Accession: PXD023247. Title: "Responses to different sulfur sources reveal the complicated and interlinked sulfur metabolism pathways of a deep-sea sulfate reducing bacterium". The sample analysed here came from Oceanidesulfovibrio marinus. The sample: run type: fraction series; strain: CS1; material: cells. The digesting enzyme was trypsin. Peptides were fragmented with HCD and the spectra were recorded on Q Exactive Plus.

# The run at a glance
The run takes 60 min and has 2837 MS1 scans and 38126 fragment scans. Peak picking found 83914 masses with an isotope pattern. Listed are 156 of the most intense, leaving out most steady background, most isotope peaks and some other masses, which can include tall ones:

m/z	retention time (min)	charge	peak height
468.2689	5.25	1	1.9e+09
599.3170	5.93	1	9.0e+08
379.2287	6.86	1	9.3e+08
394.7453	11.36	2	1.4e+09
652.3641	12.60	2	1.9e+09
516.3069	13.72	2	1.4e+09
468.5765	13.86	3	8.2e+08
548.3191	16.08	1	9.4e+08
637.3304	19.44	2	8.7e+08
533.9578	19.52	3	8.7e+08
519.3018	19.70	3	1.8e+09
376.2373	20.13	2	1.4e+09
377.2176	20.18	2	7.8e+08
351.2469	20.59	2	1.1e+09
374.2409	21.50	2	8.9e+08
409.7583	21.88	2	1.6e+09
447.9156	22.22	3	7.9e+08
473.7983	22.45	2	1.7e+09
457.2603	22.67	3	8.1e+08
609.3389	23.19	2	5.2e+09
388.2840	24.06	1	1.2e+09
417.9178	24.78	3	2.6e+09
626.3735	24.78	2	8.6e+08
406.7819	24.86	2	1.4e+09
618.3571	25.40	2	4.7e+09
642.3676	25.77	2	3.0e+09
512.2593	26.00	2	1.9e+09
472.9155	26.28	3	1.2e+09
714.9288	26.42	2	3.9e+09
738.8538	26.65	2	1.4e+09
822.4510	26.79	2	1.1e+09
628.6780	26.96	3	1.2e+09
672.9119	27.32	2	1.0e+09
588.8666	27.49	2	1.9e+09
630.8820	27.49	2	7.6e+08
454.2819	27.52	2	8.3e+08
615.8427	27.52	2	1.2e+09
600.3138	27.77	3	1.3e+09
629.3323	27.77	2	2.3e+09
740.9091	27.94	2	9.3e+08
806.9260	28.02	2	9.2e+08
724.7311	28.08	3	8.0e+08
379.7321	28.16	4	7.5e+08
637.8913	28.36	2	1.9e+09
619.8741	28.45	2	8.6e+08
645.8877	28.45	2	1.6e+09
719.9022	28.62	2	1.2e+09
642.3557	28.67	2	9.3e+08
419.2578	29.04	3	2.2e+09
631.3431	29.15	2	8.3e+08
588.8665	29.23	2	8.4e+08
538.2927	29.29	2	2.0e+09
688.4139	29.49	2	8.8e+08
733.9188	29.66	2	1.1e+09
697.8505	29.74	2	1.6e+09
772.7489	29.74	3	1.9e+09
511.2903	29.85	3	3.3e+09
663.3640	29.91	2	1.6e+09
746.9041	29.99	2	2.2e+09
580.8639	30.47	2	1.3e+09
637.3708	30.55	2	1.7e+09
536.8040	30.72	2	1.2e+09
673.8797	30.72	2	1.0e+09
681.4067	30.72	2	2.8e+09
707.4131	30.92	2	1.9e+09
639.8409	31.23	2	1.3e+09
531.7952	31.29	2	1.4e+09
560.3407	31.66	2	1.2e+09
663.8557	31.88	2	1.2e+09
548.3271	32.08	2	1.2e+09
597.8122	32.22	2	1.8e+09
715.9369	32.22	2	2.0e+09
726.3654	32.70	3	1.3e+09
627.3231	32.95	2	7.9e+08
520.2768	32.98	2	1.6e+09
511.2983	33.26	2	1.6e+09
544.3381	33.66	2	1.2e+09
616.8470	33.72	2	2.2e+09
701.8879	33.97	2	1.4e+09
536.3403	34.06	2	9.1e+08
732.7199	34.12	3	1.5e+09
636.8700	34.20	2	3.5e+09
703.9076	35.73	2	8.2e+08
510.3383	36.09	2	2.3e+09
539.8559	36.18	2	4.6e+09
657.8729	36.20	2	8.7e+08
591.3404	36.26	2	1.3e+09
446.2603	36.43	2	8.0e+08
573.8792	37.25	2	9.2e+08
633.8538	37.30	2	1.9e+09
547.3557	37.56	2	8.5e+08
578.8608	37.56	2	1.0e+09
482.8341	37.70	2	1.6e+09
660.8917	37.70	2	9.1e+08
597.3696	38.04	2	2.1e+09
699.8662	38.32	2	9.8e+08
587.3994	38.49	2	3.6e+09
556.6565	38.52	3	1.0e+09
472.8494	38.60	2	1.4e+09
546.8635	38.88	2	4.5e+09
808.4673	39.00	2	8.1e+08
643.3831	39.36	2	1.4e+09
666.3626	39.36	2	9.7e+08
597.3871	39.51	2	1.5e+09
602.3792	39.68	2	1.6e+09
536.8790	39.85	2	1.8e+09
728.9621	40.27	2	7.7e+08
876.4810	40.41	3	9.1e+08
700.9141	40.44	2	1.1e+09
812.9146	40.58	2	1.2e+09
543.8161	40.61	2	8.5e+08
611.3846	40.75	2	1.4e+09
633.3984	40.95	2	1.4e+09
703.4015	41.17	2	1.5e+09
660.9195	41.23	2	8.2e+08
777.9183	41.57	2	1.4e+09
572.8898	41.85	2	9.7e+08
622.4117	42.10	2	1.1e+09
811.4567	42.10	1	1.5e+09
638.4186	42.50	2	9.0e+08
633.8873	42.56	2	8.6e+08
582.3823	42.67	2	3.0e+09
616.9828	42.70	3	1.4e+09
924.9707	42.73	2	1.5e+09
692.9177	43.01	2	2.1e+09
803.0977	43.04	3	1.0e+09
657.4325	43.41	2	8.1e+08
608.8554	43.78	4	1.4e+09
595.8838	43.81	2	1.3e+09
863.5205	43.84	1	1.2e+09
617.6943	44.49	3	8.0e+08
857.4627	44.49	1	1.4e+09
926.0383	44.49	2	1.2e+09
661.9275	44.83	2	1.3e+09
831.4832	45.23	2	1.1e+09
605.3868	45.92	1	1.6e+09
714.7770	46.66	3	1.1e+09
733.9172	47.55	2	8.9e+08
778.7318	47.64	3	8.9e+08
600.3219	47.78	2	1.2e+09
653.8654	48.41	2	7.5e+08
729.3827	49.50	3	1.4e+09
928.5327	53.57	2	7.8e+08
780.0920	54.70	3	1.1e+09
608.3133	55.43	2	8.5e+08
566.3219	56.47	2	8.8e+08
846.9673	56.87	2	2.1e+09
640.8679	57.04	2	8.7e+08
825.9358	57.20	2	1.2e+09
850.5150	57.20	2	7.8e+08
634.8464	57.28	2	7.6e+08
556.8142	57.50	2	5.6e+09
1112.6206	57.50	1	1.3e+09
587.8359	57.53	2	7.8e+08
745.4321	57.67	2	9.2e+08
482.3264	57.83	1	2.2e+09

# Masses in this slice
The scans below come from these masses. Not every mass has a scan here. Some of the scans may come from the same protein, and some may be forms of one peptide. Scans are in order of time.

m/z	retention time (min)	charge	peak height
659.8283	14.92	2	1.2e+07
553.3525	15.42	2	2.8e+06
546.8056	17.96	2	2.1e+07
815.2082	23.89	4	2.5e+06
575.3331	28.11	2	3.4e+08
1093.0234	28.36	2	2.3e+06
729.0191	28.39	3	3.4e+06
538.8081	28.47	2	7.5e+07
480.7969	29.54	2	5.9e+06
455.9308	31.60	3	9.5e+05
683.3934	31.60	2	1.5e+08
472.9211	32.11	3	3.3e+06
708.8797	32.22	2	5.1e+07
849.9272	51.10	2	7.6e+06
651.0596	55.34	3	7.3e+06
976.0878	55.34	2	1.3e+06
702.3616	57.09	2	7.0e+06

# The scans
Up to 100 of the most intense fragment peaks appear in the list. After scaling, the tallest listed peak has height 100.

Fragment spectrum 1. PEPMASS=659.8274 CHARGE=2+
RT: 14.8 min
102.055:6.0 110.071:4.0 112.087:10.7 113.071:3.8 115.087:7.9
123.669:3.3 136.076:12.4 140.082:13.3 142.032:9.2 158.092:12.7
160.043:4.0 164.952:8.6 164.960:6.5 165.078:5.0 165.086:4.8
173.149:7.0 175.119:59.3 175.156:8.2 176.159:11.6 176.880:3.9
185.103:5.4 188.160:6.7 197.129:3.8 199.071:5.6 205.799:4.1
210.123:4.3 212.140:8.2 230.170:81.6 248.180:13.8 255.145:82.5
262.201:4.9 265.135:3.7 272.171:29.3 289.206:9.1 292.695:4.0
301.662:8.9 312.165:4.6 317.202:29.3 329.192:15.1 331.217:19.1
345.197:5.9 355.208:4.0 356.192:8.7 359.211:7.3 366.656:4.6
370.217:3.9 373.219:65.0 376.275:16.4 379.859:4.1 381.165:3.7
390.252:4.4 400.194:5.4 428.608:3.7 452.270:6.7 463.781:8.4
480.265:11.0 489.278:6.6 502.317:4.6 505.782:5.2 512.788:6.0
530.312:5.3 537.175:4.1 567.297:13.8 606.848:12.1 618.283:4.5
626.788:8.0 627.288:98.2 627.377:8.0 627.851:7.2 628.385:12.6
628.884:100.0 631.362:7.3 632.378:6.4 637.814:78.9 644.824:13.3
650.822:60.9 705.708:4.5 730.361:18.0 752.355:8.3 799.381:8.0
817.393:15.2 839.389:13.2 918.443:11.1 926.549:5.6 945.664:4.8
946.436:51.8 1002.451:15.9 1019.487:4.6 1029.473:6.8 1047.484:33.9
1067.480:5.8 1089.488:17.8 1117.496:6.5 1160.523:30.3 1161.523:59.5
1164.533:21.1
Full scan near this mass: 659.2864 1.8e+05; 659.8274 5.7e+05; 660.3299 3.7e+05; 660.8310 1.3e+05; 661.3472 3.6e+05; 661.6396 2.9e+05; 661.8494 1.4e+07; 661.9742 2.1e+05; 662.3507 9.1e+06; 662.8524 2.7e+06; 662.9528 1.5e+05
Likeliest peptide: [+229.1629]-SYSYSETPR (firm, 99%)
From: TolC family protein (DQK91_01455, A0A6P1ZLE0)
Annotated peaks:
102.055: imm(E)
112.087: imm(R-NH3)
136.076: imm(Y)
158.092: y1-NH3
175.119: y1
230.170: intact tag
255.145: y2-NH3
272.171: y2
289.206: a1
317.202: b1
355.208: y3-H2O
356.192: y3-NH3
373.219: y3
452.270: a2
480.265: b2
567.297: b3
650.822: precursor-H2O^2
730.361: b4
752.355: y6
799.381: b5-H2O
817.393: b5
839.389: y7
918.443: a6
946.436: b6
1002.451: y8
1019.487: a7
1029.473: b7-H2O
1047.484: b7

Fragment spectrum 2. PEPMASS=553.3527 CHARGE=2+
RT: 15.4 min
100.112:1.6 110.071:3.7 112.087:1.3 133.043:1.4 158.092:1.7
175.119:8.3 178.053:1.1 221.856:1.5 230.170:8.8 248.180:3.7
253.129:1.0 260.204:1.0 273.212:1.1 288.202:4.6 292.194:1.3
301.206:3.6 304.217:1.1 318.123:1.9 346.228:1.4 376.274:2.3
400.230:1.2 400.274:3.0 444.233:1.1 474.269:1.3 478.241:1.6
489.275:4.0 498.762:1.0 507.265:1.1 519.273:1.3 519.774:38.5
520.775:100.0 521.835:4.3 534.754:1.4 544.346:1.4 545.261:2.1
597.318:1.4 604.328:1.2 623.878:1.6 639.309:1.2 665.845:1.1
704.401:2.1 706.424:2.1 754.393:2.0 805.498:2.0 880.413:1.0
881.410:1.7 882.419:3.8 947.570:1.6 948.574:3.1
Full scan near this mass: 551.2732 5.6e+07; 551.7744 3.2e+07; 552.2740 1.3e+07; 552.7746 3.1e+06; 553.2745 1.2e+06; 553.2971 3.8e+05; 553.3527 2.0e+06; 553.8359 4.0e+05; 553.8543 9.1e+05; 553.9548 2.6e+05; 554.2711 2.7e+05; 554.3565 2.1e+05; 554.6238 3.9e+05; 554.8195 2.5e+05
Likeliest peptide: [+229.1629]-AVGTATK[+229.1629] (speculative, 25%)
From: Polymer-forming cytoskeletal protein (DQK91_04625, A0A6P1ZJQ1), if the peptide is right
Annotated peaks:
230.170: intact tag
273.212: a1
301.206: b1
376.274: y1
400.274: b2
544.346: precursor-H2O^2
706.424: y5
805.498: y6

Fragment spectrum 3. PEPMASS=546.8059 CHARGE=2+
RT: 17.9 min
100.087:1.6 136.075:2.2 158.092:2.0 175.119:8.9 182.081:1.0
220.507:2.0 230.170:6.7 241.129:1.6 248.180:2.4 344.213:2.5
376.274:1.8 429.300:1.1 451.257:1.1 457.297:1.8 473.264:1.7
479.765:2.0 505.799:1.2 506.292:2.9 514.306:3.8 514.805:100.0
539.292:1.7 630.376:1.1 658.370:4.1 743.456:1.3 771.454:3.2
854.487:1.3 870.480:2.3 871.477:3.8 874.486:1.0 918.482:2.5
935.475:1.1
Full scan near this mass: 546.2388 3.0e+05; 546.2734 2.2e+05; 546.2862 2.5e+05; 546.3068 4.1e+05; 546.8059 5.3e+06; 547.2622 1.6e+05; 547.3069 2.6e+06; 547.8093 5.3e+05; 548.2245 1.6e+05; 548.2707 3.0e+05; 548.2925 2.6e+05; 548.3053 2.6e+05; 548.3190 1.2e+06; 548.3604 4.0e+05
Likeliest peptide: [+229.1629]-NISNLM[+15.9949]R (firm, 99%)
From: TolC family protein (DQK91_01455, A0A6P1ZLE0)
Annotated peaks:
158.092: y1-NH3
175.119: y1
230.170: intact tag
344.213: b1
429.300: a2
457.297: b2
514.805: precursor-CH4SO^2
630.376: a4
658.370: b4
743.456: a5
771.454: b5
854.487: b6-CH4SO
918.482: b6

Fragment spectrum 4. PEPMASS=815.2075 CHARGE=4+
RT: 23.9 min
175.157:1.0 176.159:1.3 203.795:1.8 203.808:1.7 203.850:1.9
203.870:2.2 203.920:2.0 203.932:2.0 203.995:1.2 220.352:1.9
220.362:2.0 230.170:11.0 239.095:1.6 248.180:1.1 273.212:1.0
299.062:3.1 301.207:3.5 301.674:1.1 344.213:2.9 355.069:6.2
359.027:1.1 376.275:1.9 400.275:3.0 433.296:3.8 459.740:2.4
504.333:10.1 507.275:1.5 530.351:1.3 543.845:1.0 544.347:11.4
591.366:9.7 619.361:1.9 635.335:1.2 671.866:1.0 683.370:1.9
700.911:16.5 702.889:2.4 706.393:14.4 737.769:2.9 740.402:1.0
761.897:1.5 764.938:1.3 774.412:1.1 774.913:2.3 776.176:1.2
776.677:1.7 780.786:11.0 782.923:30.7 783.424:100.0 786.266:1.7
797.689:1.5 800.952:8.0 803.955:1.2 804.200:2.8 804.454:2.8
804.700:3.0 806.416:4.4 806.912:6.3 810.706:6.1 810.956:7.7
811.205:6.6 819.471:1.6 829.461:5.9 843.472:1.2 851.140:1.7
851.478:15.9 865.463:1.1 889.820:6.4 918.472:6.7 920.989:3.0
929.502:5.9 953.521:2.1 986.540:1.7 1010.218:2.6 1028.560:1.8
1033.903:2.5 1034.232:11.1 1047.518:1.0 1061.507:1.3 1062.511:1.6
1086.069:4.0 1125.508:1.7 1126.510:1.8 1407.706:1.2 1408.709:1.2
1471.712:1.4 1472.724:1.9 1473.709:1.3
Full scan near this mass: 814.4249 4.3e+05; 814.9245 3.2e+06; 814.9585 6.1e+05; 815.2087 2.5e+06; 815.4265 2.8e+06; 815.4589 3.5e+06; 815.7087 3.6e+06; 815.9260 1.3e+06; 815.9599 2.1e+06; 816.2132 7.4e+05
Likeliest peptide: [+229.1629]-AVGTATK[+229.1629]PTDQEPVK[+229.1629]EPN[+0.9840]DSAGK[+229.1629] (firm, 98%)
From: Polymer-forming cytoskeletal protein (DQK91_04625, A0A6P1ZJQ1)
Annotated peaks:
230.170: intact tag
273.212: a1
301.207: b1
376.275: y1
400.275: b2
433.296: y2
459.740: y7^2
504.333: y3
530.351: int(ATK[+229.1629])
544.347: b7^2
591.366: y4
700.911: b10^2
702.889: y9^2
706.393: y5
737.769: b15^3
764.938: b11^2
780.786: b16^3
800.952: y11^2
810.706: precursor-H2O^4
810.956: precursor-NH3^4
811.205: precursor-NH3^4 iso1
829.461: b12^2
843.472: y17^3
851.478: b18^3
889.820: b19^3
918.472: y7
920.989: y13-NH3^2
929.502: y13^2
953.521: y21^3
986.540: y22^3
1047.518: y8
1086.069: y16^2

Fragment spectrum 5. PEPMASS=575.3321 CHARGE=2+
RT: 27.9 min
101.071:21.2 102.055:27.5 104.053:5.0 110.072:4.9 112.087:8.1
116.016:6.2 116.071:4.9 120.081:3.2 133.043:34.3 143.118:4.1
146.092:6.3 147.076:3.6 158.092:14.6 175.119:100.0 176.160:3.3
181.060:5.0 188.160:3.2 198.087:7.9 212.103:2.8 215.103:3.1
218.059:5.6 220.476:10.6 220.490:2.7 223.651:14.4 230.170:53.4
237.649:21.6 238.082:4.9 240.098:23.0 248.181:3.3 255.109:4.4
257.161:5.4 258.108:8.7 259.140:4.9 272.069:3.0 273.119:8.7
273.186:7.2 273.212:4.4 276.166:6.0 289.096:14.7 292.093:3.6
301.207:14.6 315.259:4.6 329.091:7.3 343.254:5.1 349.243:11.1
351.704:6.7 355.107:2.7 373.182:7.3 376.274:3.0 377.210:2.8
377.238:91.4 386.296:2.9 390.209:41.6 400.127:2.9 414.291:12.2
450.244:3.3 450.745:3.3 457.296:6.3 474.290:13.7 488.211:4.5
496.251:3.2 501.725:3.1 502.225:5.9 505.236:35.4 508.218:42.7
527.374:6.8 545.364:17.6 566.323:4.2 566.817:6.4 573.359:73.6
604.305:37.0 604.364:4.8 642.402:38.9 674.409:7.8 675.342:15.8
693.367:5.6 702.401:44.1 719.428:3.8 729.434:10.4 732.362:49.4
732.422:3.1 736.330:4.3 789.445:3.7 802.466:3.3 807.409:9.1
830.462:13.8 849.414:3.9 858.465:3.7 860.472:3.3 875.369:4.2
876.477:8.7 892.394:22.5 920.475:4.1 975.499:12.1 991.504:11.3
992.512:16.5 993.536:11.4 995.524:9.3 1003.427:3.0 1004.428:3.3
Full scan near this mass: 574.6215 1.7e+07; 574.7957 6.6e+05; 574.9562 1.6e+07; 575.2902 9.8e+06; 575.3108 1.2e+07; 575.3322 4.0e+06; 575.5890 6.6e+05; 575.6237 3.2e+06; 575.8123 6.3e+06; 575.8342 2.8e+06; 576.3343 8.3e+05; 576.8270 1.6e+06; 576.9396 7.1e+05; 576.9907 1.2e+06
Likeliest peptide: [+229.1629]-LNFQGSVR (good, 90%)
From: Polymer-forming cytoskeletal protein (DQK91_04625, A0A6P1ZJQ1)
Annotated peaks:
101.071: imm(Q)
112.087: imm(R-NH3)
120.081: imm(F)
158.092: y1-NH3
175.119: y1
230.170: intact tag
257.161: y2-NH3
315.259: a1
343.254: b1
457.296: b2
566.323: precursor-H2O^2
566.817: precursor-NH3^2
604.364: b3
693.367: y6
732.422: b4
789.445: b5
807.409: y7
858.465: b6-H2O
876.477: b6
Likely co-fragmented peptide: [+229.1629]-FPVEQC[+57.0215]GAVDNTR [z=3] - y2 276.166, y3 390.209, b2 474.290, y4 505.236, b3 573.359, y5 604.305, y6 675.342, b4 702.401, y7 732.362, b5 830.462, y8 892.394

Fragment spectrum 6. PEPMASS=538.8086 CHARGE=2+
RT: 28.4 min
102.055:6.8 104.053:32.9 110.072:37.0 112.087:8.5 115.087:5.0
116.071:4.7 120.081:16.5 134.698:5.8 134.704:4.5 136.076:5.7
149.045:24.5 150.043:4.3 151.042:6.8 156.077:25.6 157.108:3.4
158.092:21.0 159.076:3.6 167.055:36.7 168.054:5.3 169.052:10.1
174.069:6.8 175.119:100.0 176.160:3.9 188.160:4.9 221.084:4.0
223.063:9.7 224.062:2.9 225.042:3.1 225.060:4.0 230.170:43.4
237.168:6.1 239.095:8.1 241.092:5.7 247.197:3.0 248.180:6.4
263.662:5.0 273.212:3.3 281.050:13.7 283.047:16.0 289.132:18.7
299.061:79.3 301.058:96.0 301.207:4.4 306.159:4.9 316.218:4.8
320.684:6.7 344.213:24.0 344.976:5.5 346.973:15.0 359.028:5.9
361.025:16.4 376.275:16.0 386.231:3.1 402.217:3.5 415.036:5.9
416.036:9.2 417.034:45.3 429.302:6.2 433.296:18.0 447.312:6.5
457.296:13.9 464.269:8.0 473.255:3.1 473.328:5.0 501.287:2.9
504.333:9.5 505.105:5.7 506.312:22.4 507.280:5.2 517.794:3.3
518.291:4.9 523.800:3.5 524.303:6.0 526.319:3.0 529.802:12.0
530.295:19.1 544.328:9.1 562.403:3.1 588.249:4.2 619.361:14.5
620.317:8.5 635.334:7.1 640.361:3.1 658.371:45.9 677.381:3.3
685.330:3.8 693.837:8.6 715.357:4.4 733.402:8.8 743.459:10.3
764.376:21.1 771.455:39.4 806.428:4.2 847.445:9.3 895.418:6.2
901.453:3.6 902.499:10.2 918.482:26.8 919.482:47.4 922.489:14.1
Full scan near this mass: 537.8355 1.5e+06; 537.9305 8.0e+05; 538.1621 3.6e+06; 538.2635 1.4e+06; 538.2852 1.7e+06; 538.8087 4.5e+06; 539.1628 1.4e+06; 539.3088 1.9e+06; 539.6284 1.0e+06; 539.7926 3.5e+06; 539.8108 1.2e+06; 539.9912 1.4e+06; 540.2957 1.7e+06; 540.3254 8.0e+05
Relative to scan 3, the neutral mass is about 15.99 Da lighter. The peaks in common include that scan's b1, b2, b4, b5 and y1. Moved by the same mass: that scan's b6 to 902.499.
Likeliest peptide: [+229.1629]-NISNLMR (firm, 99%)
From: TolC family protein (DQK91_01455, A0A6P1ZLE0)
Annotated peaks:
104.053: imm(M)
112.087: imm(R-NH3)
157.108: y1-H2O
158.092: y1-NH3
175.119: y1
230.170: intact tag
289.132: y2-NH3
306.159: y2
316.218: a1
344.213: b1
402.217: y3-NH3
429.302: a2
457.296: b2
526.319: b3-H2O
529.802: precursor-H2O^2
530.295: precursor-NH3^2
544.328: b3
620.317: y5
640.361: b4-H2O
658.371: b4
733.402: y6
743.459: a5
771.455: b5
902.499: b6

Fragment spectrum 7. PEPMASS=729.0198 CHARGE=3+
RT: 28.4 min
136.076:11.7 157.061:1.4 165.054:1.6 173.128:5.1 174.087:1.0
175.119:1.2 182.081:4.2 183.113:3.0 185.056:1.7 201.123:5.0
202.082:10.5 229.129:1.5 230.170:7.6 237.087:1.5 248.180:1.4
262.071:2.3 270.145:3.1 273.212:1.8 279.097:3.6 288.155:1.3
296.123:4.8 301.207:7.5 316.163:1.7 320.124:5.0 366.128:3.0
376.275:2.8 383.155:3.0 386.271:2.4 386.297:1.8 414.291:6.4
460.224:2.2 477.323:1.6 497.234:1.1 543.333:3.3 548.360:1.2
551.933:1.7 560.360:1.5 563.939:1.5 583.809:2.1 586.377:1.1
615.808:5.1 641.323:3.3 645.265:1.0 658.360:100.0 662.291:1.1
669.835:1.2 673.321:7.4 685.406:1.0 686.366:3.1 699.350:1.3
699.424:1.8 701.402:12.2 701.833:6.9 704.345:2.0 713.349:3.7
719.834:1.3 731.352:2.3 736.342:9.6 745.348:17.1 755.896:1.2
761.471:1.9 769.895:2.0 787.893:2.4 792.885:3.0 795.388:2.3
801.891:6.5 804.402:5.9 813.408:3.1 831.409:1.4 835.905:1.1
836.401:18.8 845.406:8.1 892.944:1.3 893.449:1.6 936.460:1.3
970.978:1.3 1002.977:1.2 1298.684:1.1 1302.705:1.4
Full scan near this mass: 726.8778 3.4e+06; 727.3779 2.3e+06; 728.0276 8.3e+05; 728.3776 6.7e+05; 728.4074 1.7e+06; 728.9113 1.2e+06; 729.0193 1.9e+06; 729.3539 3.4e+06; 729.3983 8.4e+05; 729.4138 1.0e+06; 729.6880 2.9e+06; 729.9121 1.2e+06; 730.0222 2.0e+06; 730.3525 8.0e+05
Likeliest peptide: [+229.1629]-RPINM[+15.9949]NSGDDGSLSISNY (firm, 99%)
From: Uncharacterized protein (DQK91_17765, A0A6P1ZCB2)
Annotated peaks:
136.076: imm(Y)
182.081: y1
230.170: intact tag
270.145: int(SLS-H2O)
279.097: y2-NH3
288.155: int(SLS)
296.123: y2
366.128: y3-NH3
383.155: y3
386.271: b1
615.808: b9^2
673.321: b10^2
701.833: b11^2
736.342: b12-H2O^2
745.348: b12^2
792.885: b13-H2O^2
801.891: b13^2
836.401: b14-H2O^2
845.406: b14^2
892.944: b15-H2O^2
893.449: b15-H2O^2 iso1
936.460: b16-H2O^2

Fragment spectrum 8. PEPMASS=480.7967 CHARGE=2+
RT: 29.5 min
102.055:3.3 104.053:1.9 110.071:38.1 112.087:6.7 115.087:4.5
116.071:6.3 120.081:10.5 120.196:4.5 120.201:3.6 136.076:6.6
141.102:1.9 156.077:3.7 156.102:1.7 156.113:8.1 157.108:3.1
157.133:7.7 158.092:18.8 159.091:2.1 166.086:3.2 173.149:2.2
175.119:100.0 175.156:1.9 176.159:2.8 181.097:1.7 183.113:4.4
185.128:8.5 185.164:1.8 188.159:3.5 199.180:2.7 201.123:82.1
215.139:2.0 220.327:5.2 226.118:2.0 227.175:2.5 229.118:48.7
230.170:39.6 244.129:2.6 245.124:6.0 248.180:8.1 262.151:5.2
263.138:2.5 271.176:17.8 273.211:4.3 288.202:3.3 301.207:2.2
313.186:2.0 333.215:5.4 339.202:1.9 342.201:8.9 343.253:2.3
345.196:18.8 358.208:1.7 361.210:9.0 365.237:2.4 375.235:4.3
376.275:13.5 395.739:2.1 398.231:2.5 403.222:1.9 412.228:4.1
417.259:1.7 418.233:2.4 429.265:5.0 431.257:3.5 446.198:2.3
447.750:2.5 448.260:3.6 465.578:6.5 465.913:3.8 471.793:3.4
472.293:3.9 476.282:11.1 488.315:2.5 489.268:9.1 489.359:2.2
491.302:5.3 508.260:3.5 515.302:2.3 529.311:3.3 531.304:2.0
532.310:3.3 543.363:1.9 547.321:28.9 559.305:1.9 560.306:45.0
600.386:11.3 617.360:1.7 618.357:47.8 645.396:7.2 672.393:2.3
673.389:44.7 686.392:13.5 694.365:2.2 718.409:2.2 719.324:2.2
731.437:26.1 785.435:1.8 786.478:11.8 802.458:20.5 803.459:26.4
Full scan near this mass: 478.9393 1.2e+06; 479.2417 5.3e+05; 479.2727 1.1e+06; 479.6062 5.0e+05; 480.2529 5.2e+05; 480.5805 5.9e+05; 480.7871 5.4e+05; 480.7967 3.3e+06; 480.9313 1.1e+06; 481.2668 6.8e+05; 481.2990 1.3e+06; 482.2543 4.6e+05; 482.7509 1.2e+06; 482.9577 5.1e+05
Likeliest peptide: not identified

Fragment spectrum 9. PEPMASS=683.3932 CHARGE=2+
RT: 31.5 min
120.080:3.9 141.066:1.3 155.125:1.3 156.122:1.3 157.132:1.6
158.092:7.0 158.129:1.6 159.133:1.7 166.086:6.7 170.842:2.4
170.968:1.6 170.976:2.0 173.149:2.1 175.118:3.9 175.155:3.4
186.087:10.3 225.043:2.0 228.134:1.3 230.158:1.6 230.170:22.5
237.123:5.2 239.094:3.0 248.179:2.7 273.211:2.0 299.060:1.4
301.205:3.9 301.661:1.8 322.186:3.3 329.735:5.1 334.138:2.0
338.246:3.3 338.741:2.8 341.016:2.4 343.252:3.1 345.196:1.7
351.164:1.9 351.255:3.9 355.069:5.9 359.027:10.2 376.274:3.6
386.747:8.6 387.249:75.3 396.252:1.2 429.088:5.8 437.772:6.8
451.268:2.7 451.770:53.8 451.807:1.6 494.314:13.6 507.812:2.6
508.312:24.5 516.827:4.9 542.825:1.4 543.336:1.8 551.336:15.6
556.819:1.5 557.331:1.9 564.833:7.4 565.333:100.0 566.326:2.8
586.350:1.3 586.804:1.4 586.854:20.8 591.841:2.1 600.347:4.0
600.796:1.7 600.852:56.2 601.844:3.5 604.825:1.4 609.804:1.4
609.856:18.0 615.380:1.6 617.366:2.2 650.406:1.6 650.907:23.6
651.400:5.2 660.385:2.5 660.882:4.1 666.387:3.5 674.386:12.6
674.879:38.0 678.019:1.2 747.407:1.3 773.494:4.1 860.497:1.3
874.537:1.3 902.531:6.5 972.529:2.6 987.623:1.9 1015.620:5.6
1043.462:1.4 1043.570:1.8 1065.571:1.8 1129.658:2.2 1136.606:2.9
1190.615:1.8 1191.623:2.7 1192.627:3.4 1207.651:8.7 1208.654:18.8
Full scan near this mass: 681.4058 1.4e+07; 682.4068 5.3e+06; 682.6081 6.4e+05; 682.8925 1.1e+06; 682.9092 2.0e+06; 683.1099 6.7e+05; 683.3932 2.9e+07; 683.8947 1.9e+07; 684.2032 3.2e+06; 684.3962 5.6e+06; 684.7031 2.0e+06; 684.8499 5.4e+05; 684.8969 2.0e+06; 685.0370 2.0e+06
Likeliest peptide: [+229.1629]-AK[+229.1629]DEINAF (firm, 98%)
From: Polymer-forming cytoskeletal protein (DQK91_04625, A0A6P1ZJQ1)
Annotated peaks:
120.080: imm(F)
158.092: int(NA-CO)
166.086: y1
186.087: int(NA)
228.134: int(IN)
230.170: intact tag
237.123: y2
273.211: a1
301.205: b1
334.138: y3-NH3
351.164: y3
451.770: b4^2
508.312: b5^2
556.819: b6-NH3^2
565.333: b6^2
591.841: b7-H2O^2
600.852: b7^2
674.386: precursor-H2O^2
674.879: precursor-NH3^2
773.494: b3
874.537: a4
902.531: b4
987.623: a5
1015.620: b5
1065.571: y7
1129.658: b6

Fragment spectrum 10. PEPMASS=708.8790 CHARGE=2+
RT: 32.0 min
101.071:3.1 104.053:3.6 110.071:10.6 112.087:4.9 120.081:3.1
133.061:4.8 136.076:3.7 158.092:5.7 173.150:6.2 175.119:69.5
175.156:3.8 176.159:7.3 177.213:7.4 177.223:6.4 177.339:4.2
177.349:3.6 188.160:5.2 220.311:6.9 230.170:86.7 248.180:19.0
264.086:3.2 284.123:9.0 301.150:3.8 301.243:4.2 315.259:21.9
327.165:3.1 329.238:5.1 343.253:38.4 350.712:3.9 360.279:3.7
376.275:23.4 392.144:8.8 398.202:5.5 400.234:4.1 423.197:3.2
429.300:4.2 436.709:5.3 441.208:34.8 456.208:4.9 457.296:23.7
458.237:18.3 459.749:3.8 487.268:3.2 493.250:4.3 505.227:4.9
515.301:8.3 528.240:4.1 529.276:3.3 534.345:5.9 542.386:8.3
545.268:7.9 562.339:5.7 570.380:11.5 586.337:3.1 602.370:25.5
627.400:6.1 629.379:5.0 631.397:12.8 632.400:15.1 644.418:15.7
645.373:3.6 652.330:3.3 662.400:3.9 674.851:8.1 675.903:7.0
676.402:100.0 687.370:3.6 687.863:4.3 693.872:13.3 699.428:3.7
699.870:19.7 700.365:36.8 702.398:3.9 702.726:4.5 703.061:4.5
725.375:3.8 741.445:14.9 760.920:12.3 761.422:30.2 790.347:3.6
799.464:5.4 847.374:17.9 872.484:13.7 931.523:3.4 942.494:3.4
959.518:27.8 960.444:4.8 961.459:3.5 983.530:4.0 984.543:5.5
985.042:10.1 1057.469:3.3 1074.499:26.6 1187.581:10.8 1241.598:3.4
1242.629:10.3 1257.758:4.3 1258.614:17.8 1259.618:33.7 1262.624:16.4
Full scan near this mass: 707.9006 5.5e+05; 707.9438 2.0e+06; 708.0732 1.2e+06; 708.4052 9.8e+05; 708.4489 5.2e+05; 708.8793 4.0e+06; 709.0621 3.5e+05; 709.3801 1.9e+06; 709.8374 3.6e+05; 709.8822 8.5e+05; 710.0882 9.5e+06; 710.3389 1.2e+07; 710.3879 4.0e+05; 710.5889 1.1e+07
Likeliest peptide: [+229.1629]-LNLGNMSPGER (firm, 99%)
From: Uncharacterized protein (DQK91_17765, A0A6P1ZCB2)
Annotated peaks:
104.053: imm(M)
112.087: imm(R-NH3)
158.092: y1-NH3
175.119: y1
230.170: intact tag
284.123: int(PGE)
315.259: a1
343.253: b1
429.300: a2
441.208: y4-NH3
457.296: b2
458.237: y4
528.240: y5-NH3
542.386: a3
545.268: y5
570.380: b3
627.400: b4
699.870: precursor-H2O^2
700.365: precursor-NH3^2
741.445: b5
790.347: y7
847.374: y8
872.484: b6
931.523: a7
942.494: b7-NH3
959.518: b7
1057.469: y10-NH3
1074.499: y10
1242.629: b10

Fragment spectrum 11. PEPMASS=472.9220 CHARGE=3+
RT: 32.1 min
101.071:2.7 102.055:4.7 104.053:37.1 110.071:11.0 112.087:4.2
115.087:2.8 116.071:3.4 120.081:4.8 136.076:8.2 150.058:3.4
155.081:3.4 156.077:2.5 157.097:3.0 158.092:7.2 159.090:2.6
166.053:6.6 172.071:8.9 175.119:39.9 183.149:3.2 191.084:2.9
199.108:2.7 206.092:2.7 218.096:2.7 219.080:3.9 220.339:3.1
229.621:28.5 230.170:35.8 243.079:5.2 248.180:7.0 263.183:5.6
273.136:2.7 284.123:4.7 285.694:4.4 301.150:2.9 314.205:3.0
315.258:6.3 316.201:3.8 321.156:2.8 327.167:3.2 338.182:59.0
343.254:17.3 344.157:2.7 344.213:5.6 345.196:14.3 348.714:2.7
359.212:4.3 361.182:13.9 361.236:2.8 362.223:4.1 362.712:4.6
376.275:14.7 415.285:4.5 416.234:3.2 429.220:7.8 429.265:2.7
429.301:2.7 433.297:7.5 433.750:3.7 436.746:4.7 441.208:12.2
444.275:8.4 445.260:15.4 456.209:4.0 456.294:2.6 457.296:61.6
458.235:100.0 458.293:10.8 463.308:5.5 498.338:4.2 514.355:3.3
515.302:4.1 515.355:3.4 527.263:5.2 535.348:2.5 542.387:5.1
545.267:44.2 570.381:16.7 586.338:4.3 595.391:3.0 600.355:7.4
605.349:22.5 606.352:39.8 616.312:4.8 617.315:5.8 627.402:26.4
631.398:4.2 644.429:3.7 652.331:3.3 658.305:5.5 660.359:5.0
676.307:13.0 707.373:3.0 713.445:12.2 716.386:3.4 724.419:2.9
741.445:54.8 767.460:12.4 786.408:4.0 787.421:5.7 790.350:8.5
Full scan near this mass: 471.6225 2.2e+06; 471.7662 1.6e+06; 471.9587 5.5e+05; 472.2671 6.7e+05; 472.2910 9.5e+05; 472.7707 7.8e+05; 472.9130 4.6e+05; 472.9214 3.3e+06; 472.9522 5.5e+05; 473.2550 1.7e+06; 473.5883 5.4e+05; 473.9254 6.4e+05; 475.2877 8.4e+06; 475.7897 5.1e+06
Same neutral mass as scan 10, at another charge and at about the same time. The peaks in common include that scan's b2, b3, b4, b5, y1, y4, y5 and y7.
Likeliest peptide: [+229.1629]-LNLGNMSPGER (firm, 99%)
From: Uncharacterized protein (DQK91_17765, A0A6P1ZCB2)
Annotated peaks:
102.055: imm(E)
104.053: imm(M)
112.087: imm(R-NH3)
155.081: int(PG)
158.092: y1-NH3
172.071: int(GN)
175.119: y1
191.084: int(MS-CO)
219.080: int(MS)
229.621: y4^2
230.170: intact tag
273.136: y5^2
284.123: int(PGE)
315.258: a1
343.254: b1
344.157: y3-NH3
361.182: y3
429.301: a2
441.208: y4-NH3
457.296: b2
458.235: y4
542.387: a3
545.267: y5
570.381: b3
627.402: b4
676.307: y6
713.445: a5
724.419: b5-NH3
741.445: b5
790.350: y7

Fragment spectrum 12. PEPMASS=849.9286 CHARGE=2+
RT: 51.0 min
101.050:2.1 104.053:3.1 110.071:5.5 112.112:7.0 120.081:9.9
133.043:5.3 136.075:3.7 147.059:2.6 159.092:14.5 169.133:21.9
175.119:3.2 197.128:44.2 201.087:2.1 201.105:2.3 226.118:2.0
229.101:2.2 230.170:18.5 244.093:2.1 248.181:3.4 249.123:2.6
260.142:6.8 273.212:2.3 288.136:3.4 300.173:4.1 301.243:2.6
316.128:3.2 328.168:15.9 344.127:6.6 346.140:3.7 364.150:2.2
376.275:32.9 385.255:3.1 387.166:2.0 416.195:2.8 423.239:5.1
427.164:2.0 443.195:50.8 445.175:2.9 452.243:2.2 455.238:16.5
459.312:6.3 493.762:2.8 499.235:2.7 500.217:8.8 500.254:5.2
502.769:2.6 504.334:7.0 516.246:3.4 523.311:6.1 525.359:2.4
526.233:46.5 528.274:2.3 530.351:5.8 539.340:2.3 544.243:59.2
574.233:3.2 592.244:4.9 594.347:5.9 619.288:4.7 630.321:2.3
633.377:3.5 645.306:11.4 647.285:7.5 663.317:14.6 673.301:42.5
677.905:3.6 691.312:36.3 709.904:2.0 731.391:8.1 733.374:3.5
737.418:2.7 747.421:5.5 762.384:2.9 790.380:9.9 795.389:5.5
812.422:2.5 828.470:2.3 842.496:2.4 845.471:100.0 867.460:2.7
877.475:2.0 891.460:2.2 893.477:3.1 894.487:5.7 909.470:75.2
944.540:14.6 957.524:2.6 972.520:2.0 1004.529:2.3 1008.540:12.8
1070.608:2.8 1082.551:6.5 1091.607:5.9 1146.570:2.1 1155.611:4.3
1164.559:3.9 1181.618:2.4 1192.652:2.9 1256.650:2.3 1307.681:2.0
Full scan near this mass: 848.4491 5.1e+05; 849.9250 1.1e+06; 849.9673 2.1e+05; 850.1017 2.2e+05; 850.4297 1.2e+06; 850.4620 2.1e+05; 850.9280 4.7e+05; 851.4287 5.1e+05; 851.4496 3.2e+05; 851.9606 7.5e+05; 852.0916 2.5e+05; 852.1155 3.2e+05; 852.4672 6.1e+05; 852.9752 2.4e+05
Likeliest peptide: unassigned

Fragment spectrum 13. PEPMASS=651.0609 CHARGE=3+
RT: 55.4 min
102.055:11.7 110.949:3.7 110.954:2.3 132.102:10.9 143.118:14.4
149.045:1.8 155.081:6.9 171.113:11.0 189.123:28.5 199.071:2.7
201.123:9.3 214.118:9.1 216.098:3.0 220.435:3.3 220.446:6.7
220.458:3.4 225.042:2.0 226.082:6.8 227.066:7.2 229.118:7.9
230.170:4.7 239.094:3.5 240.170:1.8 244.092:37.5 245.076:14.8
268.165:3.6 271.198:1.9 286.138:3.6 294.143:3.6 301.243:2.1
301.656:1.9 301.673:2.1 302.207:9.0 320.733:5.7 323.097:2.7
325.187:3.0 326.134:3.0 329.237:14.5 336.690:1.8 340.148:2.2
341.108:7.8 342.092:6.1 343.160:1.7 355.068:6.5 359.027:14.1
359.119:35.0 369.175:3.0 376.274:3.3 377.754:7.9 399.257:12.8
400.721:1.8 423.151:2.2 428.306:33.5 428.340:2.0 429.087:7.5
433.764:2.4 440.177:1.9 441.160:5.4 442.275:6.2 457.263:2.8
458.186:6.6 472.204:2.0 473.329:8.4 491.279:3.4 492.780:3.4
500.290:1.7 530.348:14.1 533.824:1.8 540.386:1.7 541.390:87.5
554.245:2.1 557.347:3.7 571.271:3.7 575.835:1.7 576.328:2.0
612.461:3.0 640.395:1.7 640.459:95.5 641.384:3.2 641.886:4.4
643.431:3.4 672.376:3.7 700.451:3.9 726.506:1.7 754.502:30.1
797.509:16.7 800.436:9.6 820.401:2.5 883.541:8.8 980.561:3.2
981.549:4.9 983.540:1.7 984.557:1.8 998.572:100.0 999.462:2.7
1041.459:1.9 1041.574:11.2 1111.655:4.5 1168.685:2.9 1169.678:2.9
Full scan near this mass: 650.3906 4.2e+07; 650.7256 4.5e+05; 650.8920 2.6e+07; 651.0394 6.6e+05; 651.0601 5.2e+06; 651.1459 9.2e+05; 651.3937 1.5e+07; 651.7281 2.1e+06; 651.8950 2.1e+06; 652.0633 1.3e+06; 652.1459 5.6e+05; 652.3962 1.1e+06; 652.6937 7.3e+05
Likeliest peptide: [+229.1629]-DLVDQLAGLPGLGPK[+229.1629] (good, 90%)
From: Recombination protein RecR (recR, A0A6P1ZI32)
Annotated peaks:
230.170: intact tag
376.274: y1
399.257: y6^2
473.329: y2
530.348: y3
557.347: b3
640.395: y11^2
643.431: y4
672.376: b4
700.451: y5
797.509: y6
800.436: b5
984.557: b7
1041.574: b8
Likely co-fragmented peptide: [+229.1629]-VVLVNEDLGL [z=2] - y1 132.102, y2 189.123, y3 302.207, b2 428.306, b3 541.390, b4 640.459, b5 754.502, b6 883.541, b7 998.572, b8 1111.655

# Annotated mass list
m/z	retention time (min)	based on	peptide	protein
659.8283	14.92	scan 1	[+229.1629]-SYSYSETPR	TolC family protein (A0A6P1ZLE0)
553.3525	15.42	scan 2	[+229.1629]-AVGTATK[+229.1629] (only a guess)	Polymer-forming cytoskeletal protein (A0A6P1ZJQ1), if the peptide is right
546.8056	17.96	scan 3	[+229.1629]-NISNLM[+15.9949]R	TolC family protein (A0A6P1ZLE0)
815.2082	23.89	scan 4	[+229.1629]-AVGTATK[+229.1629]PTDQEPVK[+229.1629]EPN[+0.9840]DSAGK[+229.1629]	Polymer-forming cytoskeletal protein (A0A6P1ZJQ1)
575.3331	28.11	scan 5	[+229.1629]-LNFQGSVR	Polymer-forming cytoskeletal protein (A0A6P1ZJQ1)
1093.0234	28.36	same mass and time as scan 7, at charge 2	[+229.1629]-RPINM[+15.9949]NSGDDGSLSISNY	Uncharacterized protein (A0A6P1ZCB2)
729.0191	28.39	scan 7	[+229.1629]-RPINM[+15.9949]NSGDDGSLSISNY	Uncharacterized protein (A0A6P1ZCB2)
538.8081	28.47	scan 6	[+229.1629]-NISNLMR	TolC family protein (A0A6P1ZLE0)
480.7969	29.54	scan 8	unassigned	-
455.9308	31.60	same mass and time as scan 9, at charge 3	[+229.1629]-AK[+229.1629]DEINAF	Polymer-forming cytoskeletal protein (A0A6P1ZJQ1)
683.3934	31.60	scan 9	[+229.1629]-AK[+229.1629]DEINAF	Polymer-forming cytoskeletal protein (A0A6P1ZJQ1)
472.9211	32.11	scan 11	[+229.1629]-LNLGNMSPGER	Uncharacterized protein (A0A6P1ZCB2)
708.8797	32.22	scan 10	[+229.1629]-LNLGNMSPGER	Uncharacterized protein (A0A6P1ZCB2)
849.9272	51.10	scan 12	unassigned	-
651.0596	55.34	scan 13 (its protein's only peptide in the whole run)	[+229.1629]-DLVDQLAGLPGLGPK[+229.1629]	recR (rests on one peptide)
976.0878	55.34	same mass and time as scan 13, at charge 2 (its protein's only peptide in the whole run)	[+229.1629]-DLVDQLAGLPGLGPK[+229.1629]	recR (rests on one peptide)
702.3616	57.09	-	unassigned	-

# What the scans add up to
- Scans 1, 3 and 6: 2 peptides of TolC family protein (DQK91_01455, A0A6P1ZLE0). These scans cover residues 145-153 and 182-188 of its 513 residues.
- Scans 4, 5 and 9: 3 peptides of Polymer-forming cytoskeletal protein (DQK91_04625, A0A6P1ZJQ1). These scans cover residues 2-9, 20-27 and 122-144 of its 145 residues. Scan 2 may belong here too.
- Scans 7, 10 and 11: 2 peptides of Uncharacterized protein (DQK91_17765, A0A6P1ZCB2). These scans cover residues 85-95 and 265-282 of its 282 residues.